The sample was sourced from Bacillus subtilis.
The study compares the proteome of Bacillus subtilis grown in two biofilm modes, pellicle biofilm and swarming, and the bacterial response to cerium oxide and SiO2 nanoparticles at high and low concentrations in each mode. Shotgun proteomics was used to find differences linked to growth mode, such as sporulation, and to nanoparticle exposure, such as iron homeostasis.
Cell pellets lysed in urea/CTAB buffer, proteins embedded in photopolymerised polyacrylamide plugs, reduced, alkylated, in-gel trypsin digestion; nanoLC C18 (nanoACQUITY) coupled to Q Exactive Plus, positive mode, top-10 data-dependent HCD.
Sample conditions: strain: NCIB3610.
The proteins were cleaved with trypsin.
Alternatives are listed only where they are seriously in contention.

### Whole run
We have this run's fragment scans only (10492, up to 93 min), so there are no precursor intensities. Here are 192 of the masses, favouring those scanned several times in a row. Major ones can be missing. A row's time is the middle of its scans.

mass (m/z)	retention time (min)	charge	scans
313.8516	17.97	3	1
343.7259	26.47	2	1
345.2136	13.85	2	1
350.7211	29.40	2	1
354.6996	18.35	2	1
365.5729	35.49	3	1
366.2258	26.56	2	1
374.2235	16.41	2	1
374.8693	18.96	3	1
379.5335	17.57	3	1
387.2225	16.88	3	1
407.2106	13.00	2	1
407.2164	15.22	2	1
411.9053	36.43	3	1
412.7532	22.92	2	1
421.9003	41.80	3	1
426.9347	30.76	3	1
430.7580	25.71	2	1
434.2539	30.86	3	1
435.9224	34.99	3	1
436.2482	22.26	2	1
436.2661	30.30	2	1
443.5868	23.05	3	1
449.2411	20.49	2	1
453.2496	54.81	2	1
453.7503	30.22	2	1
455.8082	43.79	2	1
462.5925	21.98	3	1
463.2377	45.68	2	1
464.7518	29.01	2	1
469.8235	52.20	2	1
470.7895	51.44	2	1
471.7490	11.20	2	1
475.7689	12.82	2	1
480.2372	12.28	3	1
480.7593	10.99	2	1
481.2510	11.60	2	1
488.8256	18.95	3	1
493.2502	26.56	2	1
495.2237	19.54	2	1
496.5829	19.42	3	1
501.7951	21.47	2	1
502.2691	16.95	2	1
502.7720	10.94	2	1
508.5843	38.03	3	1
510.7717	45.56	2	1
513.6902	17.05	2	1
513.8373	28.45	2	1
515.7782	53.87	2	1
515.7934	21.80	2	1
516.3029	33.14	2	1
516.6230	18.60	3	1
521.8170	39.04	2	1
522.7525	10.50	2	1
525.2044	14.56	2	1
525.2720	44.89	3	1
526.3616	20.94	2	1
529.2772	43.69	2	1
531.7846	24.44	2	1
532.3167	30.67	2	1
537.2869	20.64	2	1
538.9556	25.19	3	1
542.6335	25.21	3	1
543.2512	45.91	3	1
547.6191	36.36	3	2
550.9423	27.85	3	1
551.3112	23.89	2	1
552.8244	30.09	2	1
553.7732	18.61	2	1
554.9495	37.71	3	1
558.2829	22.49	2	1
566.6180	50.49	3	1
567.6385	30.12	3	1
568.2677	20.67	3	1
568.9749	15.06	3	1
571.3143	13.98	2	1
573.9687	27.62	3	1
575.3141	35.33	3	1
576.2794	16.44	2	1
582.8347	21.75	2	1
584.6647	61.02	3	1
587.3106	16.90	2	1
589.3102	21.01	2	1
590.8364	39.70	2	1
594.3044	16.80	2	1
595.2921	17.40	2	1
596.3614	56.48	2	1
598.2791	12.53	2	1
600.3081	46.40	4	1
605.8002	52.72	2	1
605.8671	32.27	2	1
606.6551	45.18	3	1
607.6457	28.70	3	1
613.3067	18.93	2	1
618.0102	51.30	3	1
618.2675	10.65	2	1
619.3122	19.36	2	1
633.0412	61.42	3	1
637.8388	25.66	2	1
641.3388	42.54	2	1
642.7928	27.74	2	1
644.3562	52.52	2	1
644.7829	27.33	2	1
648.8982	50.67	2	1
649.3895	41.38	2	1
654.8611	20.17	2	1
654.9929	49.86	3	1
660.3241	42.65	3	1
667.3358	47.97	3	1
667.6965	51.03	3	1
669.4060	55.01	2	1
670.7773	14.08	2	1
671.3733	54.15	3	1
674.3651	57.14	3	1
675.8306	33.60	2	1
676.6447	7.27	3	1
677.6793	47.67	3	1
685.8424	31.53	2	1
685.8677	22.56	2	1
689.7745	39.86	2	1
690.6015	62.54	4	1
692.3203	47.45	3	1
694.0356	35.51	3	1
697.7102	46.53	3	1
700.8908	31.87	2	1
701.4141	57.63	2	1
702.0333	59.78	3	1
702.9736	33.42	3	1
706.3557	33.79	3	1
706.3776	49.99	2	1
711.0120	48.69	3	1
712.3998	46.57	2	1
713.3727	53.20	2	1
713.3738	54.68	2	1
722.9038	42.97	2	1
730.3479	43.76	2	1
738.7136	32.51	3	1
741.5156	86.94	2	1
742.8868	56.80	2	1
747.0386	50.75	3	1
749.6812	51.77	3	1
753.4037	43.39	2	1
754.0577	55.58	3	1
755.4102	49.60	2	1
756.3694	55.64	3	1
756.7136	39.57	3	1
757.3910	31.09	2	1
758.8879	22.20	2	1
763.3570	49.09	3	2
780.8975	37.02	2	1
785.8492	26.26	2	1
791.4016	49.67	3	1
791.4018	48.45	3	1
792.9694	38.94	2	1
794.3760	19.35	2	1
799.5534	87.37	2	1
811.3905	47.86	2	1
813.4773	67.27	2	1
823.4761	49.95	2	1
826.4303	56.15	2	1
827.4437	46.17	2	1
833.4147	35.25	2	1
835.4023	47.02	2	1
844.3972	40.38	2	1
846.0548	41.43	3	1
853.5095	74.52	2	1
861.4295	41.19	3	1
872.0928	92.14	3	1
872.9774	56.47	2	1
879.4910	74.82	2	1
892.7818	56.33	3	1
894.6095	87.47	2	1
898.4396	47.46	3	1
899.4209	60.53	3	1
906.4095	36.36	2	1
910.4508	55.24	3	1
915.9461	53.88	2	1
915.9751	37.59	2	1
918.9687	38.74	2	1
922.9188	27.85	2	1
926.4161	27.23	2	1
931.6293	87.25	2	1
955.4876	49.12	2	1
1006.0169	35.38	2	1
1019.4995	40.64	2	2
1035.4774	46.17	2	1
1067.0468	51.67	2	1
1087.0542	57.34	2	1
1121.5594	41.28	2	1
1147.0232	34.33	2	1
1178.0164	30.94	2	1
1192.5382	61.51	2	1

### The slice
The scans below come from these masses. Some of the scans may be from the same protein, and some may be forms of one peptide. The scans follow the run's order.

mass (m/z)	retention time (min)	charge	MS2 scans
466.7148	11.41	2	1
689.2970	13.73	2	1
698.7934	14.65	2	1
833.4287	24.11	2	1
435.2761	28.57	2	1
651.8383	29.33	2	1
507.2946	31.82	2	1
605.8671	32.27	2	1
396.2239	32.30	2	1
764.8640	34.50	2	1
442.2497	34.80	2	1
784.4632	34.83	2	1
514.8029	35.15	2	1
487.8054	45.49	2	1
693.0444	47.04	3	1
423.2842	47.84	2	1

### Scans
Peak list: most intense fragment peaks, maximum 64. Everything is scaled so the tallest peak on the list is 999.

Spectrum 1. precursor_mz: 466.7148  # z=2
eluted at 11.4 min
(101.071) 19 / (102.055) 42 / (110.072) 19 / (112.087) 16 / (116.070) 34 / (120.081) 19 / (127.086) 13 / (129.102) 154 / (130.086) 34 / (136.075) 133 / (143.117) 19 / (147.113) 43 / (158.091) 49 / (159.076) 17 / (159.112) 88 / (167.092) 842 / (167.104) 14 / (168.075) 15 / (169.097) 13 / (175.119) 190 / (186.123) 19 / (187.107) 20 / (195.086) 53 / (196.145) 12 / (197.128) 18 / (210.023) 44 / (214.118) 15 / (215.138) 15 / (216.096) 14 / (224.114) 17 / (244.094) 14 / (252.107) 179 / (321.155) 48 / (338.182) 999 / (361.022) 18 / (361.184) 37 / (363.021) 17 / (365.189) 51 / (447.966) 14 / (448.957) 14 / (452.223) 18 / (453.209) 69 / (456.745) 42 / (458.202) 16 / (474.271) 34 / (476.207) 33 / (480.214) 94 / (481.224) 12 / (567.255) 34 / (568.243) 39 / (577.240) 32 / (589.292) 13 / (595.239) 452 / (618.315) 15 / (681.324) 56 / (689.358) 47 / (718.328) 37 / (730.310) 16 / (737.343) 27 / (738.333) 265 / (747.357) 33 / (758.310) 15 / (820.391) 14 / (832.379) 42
Ion assignments: none
Best candidate: unidentified

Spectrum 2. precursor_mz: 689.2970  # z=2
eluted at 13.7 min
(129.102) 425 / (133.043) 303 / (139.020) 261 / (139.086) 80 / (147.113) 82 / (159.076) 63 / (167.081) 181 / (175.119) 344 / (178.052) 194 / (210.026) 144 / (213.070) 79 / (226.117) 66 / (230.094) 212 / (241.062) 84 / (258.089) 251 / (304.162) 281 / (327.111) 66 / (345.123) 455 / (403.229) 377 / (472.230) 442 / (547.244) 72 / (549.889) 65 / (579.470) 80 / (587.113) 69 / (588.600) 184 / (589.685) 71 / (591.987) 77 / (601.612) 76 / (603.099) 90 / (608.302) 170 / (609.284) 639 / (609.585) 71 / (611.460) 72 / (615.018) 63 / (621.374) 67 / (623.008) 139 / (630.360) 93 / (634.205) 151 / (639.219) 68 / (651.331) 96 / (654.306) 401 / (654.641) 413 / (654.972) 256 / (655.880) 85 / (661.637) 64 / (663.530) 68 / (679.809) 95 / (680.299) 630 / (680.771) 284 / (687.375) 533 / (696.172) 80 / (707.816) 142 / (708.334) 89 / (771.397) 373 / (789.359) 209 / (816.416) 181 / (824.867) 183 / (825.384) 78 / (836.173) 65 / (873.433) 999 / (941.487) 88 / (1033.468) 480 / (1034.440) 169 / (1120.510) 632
Ion assignments:
a1	133.04
y1	175.12
a2	230.09
b2	258.09
y2	304.16
b3-H2O	327.11
b3	345.12
y3	403.23
y11²⁺	609.28
y5	630.36
precursor-H2O²⁺	680.30
y6	687.38
y7	816.42
y8	873.43
y9	1033.47
y10	1120.51
Best candidate: C[Carbamidomethyl]PSC[Carbamidomethyl]GEGNIVER
Posterior probability: 0.99
Source protein: DNA topoisomerase 1 (topA, P39814)

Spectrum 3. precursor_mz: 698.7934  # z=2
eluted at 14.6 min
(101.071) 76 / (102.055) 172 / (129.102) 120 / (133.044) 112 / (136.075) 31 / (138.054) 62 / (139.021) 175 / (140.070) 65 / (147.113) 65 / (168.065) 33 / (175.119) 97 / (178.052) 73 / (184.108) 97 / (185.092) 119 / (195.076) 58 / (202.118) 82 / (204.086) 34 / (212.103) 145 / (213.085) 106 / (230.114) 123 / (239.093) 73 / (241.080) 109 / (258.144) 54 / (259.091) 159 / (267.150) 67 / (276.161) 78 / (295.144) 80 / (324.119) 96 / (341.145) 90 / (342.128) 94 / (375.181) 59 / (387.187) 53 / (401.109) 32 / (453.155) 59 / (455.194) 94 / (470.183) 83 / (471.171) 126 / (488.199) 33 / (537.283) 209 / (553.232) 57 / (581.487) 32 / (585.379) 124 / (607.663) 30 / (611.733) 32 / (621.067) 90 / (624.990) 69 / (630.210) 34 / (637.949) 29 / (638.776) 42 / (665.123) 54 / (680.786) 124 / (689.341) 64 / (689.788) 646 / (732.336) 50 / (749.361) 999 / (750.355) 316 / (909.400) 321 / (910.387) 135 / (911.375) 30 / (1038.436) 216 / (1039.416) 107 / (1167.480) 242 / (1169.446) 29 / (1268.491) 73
Ion assignments:
a1	101.07
immonium E	102.06
immonium C(cam)	133.04
y1	175.12
a2	202.12
b2-H2O	212.10
b2-NH3	213.09
b2	230.11
internal-EE-H2O	241.08
internal-EE	259.09
y2	276.16
b3-H2O	341.15
b3-NH3	342.13
y6²⁺	375.18
y7²⁺	455.19
b4-H2O	470.18
b4-NH3	471.17
b4	488.20
y4	537.28
b5-H2O	630.21
precursor-H2O²⁺	689.79
y6-NH3	732.34
y6	749.36
y7	909.40
y8	1038.44
y9	1167.48
Best candidate: QTEEC[Carbamidomethyl]PDNFTR
Posterior probability: 0.99
Source protein: Uncharacterized protein YhjR (yhjR, O07572)

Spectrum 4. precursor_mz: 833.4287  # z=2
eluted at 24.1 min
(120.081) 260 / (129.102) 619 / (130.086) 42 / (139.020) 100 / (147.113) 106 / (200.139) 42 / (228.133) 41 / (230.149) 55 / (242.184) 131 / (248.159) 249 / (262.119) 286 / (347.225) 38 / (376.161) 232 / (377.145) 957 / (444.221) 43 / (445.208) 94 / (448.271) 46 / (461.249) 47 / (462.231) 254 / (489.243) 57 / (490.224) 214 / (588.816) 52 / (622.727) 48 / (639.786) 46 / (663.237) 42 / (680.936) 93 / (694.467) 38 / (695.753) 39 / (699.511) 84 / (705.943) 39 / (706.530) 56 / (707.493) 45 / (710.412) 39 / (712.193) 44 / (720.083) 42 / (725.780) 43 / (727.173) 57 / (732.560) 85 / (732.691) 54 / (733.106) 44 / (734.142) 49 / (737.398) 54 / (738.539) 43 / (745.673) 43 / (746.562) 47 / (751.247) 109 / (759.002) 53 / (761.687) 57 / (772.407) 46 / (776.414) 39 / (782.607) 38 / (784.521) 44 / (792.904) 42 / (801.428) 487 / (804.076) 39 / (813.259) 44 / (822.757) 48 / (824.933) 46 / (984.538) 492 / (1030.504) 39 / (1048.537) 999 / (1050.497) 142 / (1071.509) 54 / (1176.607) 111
Ion assignments: none
Best candidate: not identified

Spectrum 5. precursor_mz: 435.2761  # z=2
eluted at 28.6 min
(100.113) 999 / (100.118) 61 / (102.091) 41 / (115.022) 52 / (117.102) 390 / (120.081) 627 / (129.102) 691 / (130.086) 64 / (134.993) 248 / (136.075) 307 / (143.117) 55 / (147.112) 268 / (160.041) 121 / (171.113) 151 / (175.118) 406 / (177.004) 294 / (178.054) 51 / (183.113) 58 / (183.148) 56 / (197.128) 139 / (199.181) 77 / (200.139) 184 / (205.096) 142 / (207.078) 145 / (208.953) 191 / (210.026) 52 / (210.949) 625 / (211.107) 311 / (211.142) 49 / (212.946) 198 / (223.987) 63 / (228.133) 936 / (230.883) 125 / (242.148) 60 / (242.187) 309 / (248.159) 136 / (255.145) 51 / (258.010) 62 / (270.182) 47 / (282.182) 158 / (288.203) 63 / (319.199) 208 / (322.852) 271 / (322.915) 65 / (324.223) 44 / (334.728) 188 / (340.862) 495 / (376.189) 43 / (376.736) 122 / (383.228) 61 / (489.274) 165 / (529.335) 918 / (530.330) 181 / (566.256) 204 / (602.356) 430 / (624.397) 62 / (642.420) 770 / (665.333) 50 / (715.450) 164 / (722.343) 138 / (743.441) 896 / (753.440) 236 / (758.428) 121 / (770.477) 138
Ion assignments:
y1-H2O	129.10
y1-NH3	130.09
y1	147.11
a2	200.14
b2-NH3	211.11
b2	228.13
y2	248.16
internal-PLA	282.18
y3	319.20
y7-H2O²⁺	376.74
internal-PLAT	383.23
y5	529.34
y6-H2O	624.40
y6	642.42
y7-NH3	753.44
y7	770.48
Best candidate: VQLPLATK
Posterior probability: 0.99
Source protein: Glycine betaine transport system permease protein OpuAB (opuAB, P46921)

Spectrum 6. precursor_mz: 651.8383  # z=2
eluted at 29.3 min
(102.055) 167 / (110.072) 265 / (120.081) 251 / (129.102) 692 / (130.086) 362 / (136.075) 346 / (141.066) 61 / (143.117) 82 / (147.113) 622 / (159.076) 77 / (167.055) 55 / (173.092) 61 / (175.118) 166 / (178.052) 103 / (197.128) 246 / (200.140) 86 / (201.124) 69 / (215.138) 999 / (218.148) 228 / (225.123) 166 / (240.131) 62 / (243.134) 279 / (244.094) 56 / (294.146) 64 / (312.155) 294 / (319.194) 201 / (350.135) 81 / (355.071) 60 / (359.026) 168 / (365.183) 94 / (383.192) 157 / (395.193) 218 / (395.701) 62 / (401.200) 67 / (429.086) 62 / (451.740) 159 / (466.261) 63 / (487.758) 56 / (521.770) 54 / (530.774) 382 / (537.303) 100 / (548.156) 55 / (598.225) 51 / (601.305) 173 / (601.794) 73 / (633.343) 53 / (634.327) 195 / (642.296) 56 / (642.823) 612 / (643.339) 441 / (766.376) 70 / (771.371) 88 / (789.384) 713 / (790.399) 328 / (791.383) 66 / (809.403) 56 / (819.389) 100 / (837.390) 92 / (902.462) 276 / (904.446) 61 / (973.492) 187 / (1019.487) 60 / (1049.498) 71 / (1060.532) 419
Ion assignments:
a1	102.06
immonium H	110.07
immonium F	120.08
y1-H2O	129.10
y1-NH3	130.09
internal-SA-H2O	141.07
y1	147.11
internal-SA	159.08
internal-TA	173.09
y2-H2O	200.14
y2-NH3	201.12
a2	215.14
y2	218.15
b2-H2O	225.12
b2	243.13
b3-H2O	312.16
y3	319.19
b4-H2O	383.19
y7²⁺	395.19
b4	401.20
y8²⁺	451.74
y4	466.26
y10-H2O²⁺	521.77
y10²⁺	530.77
y5	537.30
b6-H2O	633.34
y6-H2O	634.33
precursor-H2O²⁺	642.82
b7	766.38
y7-H2O	771.37
y7	789.38
b8-H2O	819.39
b8	837.39
y8	902.46
y9	973.49
y10	1060.53
Best candidate: ELSALHDAFTAK
Posterior probability: 0.99
Source protein: UPF0358 protein YlaN (ylaN, O07638)

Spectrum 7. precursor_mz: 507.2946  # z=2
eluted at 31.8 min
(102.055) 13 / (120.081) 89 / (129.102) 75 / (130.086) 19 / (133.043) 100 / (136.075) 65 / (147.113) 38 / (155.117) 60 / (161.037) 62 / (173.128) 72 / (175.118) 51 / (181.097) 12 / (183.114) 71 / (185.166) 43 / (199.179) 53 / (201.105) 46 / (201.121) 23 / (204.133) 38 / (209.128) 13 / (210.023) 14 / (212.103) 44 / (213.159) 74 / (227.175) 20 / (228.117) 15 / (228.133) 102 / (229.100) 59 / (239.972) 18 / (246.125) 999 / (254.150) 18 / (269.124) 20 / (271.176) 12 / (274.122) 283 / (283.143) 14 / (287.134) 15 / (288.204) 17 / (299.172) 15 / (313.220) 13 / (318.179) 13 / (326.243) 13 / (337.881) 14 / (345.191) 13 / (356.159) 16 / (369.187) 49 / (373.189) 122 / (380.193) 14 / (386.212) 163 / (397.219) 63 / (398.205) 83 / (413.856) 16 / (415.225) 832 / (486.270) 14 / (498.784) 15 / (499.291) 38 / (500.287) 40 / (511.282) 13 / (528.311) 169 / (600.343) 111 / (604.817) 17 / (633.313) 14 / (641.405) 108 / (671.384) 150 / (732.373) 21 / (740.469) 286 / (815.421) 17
Ion assignments:
y1-H2O	129.10
y1-NH3	130.09
a1	133.04
y1	147.11
internal-IV-CO	185.17
internal-II-CO	199.18
y2	204.13
internal-PN	212.10
internal-IV	213.16
internal-II	227.18
a2	246.13
internal-PNG	269.12
b2	274.12
y3	318.18
internal-IVI	326.24
a3	345.19
b3	373.19
y4-H2O	397.22
y4-NH3	398.21
y4	415.23
b4	486.27
precursor-NH3²⁺	498.78
y5-NH3	511.28
y5	528.31
y6	641.41
y7	740.47
Best candidate: C[Carbamidomethyl]IVIIPNGK
Posterior probability: 0.99
Source protein: Threonine synthase (thrC, P04990)

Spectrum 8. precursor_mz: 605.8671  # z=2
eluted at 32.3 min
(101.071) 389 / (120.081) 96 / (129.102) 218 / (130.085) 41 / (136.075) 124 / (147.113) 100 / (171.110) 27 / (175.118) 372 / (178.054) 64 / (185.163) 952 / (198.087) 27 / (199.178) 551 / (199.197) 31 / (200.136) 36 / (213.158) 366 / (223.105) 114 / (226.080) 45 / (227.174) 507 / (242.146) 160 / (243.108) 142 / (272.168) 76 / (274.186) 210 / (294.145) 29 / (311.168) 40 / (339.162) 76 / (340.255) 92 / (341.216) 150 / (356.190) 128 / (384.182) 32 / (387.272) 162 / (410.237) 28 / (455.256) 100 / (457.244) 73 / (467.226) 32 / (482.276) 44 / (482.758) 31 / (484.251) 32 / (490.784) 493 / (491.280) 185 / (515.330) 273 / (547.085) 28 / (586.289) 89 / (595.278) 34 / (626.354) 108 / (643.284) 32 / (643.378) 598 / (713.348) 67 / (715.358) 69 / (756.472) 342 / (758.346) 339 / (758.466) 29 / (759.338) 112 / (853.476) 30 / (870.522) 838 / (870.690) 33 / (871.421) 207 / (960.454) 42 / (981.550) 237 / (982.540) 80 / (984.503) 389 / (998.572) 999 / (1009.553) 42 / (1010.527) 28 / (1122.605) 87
Ion assignments:
immonium Q	101.07
y1	175.12
a2	185.16
b2	213.16
internal-IQ	242.15
internal-QN	243.11
y2	274.19
b3	341.22
internal-IQN	356.19
y3	387.27
b4	455.26
internal-QNIQ	484.25
y8-NH3²⁺	491.28
y4	515.33
y5-NH3	626.35
y5	643.38
y6	756.47
y7-NH3	853.48
y7	870.52
y8-NH3	981.55
y8	998.57
Best candidate: VIQNIQQIVR
Posterior probability: 0.99
Source protein: Proline--tRNA ligase (proS, O31755)

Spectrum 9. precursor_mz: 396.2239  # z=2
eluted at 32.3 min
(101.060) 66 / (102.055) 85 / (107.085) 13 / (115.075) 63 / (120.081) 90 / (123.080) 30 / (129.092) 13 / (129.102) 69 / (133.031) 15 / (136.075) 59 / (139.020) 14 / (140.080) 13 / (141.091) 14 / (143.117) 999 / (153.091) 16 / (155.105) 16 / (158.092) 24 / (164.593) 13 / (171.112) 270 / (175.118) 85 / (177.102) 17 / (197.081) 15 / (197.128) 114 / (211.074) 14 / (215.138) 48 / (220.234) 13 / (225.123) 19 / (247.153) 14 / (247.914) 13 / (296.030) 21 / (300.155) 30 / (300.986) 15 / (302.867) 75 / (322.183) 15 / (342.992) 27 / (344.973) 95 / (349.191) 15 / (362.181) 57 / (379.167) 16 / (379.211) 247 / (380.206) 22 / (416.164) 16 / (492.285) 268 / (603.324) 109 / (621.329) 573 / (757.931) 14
Ion assignments:
immonium E	102.06
immonium F	120.08
a2	143.12
y1-NH3	158.09
b2	171.11
y1	175.12
b3	300.16
y2	322.18
y3-NH3	362.18
y3	379.21
y4	492.29
y5-H2O	603.32
y5	621.33
Best candidate: GIEIGFR
Posterior probability: 0.98
Source protein: N-acetyldiaminopimelate deacetylase (ykuR, O34916)

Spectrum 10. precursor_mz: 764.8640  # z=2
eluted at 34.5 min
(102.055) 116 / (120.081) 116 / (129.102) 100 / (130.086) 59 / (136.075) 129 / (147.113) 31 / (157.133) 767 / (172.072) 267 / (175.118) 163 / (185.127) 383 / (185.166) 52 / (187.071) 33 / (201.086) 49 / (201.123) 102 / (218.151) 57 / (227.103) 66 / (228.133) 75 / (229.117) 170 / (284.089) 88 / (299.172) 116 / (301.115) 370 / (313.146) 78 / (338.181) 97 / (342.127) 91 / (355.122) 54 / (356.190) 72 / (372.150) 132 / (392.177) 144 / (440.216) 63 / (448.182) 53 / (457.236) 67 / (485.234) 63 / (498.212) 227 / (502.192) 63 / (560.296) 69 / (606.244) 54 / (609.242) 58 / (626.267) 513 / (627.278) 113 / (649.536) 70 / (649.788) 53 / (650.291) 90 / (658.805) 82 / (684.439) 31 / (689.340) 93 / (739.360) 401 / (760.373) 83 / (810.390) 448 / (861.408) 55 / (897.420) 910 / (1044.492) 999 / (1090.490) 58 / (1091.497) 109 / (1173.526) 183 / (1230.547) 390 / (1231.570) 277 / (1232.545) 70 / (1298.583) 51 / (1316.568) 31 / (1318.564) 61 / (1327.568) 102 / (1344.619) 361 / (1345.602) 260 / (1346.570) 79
Ion assignments:
immonium E	102.06
immonium F	120.08
immonium Y	136.08
a2	157.13
internal-NG	172.07
y1	175.12
b2	185.13
internal-GE	187.07
internal-IN	228.13
b3	299.17
internal-NGE	301.12
y2	338.18
b4	356.19
y7-H2O²⁺	440.22
internal-NGEF	448.18
a5	457.24
b5	485.23
y3	498.21
y4-NH3	609.24
y4	626.27
y5	739.36
y6	810.39
y7	897.42
y8	1044.49
y9	1173.53
y10	1230.55
y11-NH3	1327.57
Best candidate: AINGEFSAIQC[Carbamidomethyl]YR
Posterior probability: 0.99
Source protein: Uncharacterized protein YhjR (yhjR, O07572)

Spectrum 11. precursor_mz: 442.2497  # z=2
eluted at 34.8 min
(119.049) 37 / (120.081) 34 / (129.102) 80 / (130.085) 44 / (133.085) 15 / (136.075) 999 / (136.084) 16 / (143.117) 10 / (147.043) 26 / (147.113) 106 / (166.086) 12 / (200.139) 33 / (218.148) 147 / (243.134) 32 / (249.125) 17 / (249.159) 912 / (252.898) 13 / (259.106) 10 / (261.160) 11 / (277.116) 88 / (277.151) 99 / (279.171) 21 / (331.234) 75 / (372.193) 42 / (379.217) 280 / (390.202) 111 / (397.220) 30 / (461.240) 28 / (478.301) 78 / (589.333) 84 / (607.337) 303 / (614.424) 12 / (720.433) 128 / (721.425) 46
Ion assignments:
immonium F	120.08
y1-H2O	129.10
y1-NH3	130.09
immonium Y	136.08
y1	147.11
y2-H2O	200.14
y2	218.15
internal-IE	243.13
a2	249.16
internal-EF-H2O	259.11
internal-FL	261.16
internal-EF	277.12
b2	277.15
y3	331.23
internal-IEF-H2O	372.19
internal-IEF	390.20
internal-EFLA	461.24
y4	478.30
y5-H2O	589.33
y5	607.34
y6	720.43
Best candidate: YIEFLAK
Posterior probability: 0.99
Source protein: Sporulation kinase E (kinE, O31661)

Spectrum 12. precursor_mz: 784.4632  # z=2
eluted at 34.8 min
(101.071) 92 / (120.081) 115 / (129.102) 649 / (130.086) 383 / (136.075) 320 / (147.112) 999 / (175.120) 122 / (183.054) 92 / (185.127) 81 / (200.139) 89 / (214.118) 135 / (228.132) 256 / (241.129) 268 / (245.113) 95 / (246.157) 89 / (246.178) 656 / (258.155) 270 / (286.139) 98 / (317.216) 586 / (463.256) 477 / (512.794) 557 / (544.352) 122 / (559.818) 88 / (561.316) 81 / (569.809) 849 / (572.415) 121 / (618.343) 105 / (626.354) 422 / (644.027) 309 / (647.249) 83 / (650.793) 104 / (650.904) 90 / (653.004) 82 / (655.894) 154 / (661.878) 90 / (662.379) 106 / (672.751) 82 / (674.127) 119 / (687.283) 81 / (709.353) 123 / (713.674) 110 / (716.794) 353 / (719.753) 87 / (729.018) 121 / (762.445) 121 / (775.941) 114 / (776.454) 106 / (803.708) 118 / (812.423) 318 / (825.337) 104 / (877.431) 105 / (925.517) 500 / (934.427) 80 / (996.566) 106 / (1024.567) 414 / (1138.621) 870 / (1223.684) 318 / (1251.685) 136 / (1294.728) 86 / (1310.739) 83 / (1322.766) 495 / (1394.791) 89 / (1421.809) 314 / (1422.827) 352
Ion assignments:
immonium Q	101.07
y1-H2O	129.10
y1-NH3	130.09
y1	147.11
internal-IA	185.13
internal-NI-CO	200.14
internal-VN	214.12
internal-NI	228.13
b2-NH3	241.13
y2	246.18
b2	258.16
y3	317.22
b8²⁺	463.26
b9²⁺	512.79
y5	544.35
b10²⁺	569.81
b11²⁺	626.35
y12²⁺	655.89
b12²⁺	661.88
b12²⁺ isotope	662.38
precursor-NH3²⁺	775.94
b7	812.42
b8	925.52
b9	1024.57
b10	1138.62
b11	1251.69
b12	1322.77
b13	1421.81
Best candidate: TRPQTVEIVNIAVK
Posterior probability: 0.99
Source protein: Uncharacterized N-acetyltransferase YvbK (yvbK, O32248)

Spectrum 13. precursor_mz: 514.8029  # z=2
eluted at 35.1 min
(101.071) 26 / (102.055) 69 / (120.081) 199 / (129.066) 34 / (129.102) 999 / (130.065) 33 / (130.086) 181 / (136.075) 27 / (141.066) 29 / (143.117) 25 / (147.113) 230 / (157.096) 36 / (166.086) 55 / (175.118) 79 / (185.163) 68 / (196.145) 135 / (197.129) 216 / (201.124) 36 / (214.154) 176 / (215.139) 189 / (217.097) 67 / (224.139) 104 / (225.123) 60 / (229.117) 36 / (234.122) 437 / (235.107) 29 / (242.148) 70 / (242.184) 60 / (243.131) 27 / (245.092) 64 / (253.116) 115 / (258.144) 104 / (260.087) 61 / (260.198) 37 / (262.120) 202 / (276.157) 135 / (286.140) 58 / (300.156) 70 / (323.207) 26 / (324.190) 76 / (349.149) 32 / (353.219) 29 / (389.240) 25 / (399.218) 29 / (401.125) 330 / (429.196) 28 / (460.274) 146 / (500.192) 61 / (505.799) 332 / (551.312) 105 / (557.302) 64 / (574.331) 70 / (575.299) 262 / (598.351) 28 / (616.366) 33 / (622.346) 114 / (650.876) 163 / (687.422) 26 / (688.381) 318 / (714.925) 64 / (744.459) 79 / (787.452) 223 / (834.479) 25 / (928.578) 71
Ion assignments:
a1	101.07
immonium E	102.06
y1-H2O	129.10
y1-NH3	130.09
y1	147.11
a2	214.15
b2-H2O	224.14
b2-NH3	225.12
b2	242.15
y2-H2O	258.14
y2	276.16
internal-LDA	300.16
b3-H2O	323.21
b3-NH3	324.19
y3	389.24
internal-VLDA	399.22
internal-DAIE	429.20
y4	460.27
precursor-H2O²⁺	505.80
b5-H2O	551.31
y5	575.30
b6-H2O	622.35
y6	688.38
y7	787.45
Best candidate: QLVLDAIEK
Posterior probability: 0.99
Source protein: Uncharacterized N-acetyltransferase YvbK (yvbK, O32248)

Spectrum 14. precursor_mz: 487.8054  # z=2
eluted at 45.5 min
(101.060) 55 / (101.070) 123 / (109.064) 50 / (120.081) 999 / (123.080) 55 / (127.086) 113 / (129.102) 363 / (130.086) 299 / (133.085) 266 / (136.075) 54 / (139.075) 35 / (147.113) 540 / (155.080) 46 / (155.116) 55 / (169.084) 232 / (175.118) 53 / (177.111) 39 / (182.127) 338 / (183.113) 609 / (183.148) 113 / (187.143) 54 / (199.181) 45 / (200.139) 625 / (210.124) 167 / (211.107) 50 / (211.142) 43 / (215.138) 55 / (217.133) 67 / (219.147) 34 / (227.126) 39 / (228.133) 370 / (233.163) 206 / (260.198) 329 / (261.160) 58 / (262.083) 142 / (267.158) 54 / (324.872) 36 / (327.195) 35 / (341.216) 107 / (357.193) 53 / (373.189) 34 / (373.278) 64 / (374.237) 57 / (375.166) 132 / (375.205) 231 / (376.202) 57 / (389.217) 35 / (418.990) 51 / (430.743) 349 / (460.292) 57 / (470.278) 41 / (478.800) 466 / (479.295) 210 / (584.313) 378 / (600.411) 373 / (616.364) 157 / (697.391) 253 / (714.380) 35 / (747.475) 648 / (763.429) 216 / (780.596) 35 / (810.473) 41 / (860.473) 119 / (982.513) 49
Ion assignments:
a1	101.07
immonium F	120.08
y1-H2O	129.10
y1-NH3	130.09
y1	147.11
a2	200.14
b2-H2O	210.12
b2-NH3	211.11
b2	228.13
internal-FI-CO	233.16
y2	260.20
internal-FI	261.16
internal-INI	341.22
b3-H2O	357.19
y3	373.28
y6²⁺	374.24
b3	375.21
b4-H2O	470.28
precursor-H2O²⁺	478.80
precursor-NH3²⁺	479.30
b5-H2O	584.31
y5	600.41
b6-H2O	697.39
y6	747.48
b7-H2O	810.47
Best candidate: QVFINILK
Posterior probability: 0.80
Alternative assignments: QVFINIIK (0.10); QVFINLIK (0.10)
Mass alone cannot separate the I and L versions.
Source protein: Sporulation kinase E (kinE, O31661) (or a close relative)

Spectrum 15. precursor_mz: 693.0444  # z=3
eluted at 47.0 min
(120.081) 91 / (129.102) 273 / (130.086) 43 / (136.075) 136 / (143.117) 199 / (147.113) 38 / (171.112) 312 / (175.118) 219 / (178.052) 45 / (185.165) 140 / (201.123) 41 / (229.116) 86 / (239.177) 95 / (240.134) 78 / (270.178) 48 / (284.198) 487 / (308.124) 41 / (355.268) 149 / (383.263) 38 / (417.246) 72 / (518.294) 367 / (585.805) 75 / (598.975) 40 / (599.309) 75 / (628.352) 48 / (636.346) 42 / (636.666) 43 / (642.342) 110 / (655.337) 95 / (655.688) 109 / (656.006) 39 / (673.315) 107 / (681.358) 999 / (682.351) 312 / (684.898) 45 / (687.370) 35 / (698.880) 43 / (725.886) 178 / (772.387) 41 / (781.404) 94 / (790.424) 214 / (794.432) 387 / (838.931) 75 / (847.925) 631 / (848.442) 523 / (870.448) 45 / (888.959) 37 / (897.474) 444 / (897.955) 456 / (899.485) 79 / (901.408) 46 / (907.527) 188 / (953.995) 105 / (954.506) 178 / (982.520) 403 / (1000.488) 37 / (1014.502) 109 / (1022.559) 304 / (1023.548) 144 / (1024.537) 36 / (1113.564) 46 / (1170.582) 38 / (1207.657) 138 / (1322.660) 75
Ion assignments:
immonium Y	136.08
a2	143.12
b2	171.11
y1	175.12
internal-DL-CO	201.12
internal-DL	229.12
internal-GLV	270.18
b3	284.20
a4	355.27
b4	383.26
y3	417.25
y4	518.29
b11²⁺	585.81
b12²⁺	642.34
y5	681.36
precursor-NH3³⁺	687.37
b13²⁺	698.88
y12²⁺	725.89
y13-H2O²⁺	781.40
y13²⁺	790.42
y6	794.43
y14-H2O²⁺	838.93
y14²⁺	847.93
b8	870.45
y15-NH3²⁺	888.96
y15²⁺	897.47
y7	907.53
y16²⁺	954.00
y17²⁺	982.52
y8	1022.56
b11	1170.58
y10	1207.66
Best candidate: LGLVDEKDGKDLLYTLER
Posterior probability: 0.99
Source protein: UPF0358 protein YlaN (ylaN, O07638)

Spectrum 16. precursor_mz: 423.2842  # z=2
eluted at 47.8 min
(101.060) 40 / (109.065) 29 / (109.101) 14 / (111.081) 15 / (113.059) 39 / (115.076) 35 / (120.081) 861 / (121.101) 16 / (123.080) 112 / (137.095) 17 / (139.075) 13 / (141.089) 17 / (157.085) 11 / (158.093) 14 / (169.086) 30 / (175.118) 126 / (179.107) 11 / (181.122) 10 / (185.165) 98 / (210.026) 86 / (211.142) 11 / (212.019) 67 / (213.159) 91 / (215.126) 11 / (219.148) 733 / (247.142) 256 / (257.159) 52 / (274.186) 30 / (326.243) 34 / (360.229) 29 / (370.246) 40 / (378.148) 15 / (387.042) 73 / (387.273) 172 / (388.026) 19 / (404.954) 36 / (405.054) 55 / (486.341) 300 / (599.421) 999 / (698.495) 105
Ion assignments:
immonium F	120.08
y1-NH3	158.09
y1	175.12
internal-VL-CO	185.17
internal-VL	213.16
a2	219.15
b2	247.14
y2-NH3	257.16
y2	274.19
internal-LVL	326.24
b3	360.23
y3-NH3	370.25
y3	387.27
y4	486.34
y5	599.42
y6	698.50
Best candidate: FVLVLVR
Posterior probability: 0.99
Source protein: Proline--tRNA ligase (proS, O31755) (or a close relative)

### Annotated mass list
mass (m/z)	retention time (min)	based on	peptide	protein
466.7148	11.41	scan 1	unassigned	-
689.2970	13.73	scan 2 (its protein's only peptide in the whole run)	C[Carbamidomethyl]PSC[Carbamidomethyl]GEGNIVER	topA (rests on one peptide)
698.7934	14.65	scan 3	QTEEC[Carbamidomethyl]PDNFTR	yhjR
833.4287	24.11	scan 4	unassigned	-
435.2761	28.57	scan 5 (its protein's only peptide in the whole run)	VQLPLATK	opuAB (rests on one peptide)
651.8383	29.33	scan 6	ELSALHDAFTAK	ylaN
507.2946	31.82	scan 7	C[Carbamidomethyl]IVIIPNGK	thrC
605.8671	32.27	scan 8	VIQNIQQIVR	proS
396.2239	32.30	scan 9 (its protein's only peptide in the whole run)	GIEIGFR	ykuR (rests on one peptide)
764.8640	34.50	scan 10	AINGEFSAIQC[Carbamidomethyl]YR	yhjR
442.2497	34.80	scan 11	YIEFLAK	kinE
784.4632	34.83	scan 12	TRPQTVEIVNIAVK	yvbK
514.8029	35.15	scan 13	QLVLDAIEK	yvbK
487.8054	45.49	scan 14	QVFINILK (I or L uncertain)	kinE (or a close relative)
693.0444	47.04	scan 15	LGLVDEKDGKDLLYTLER	ylaN
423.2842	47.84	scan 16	FVLVLVR	proS (or a close relative)

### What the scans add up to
- Scans 3 and 10: 2 peptides of Uncharacterized protein YhjR (yhjR, O07572). These scans cover residues 25-37 and 82-92 of its 145 residues.
- Scans 6 and 15: 2 peptides of UPF0358 protein YlaN (ylaN, O07638). These scans cover residues 64-93 of its 93 residues.
- Scans 8 and 16: 2 peptides of Proline--tRNA ligase (proS, O31755). These scans cover residues 49-58 and 289-295 of its 564 residues. 1 of the peptides could also come from a close relative.
- Scans 11 and 14: 2 peptides of Sporulation kinase E (kinE, O31661). These scans cover residues 116-122 and 629-636 of its 738 residues. 1 of the peptides could also come from a close relative.
- Scans 12 and 13: 2 peptides of Uncharacterized N-acetyltransferase YvbK (yvbK, O32248). These scans cover residues 59-72 and 83-91 of its 155 residues.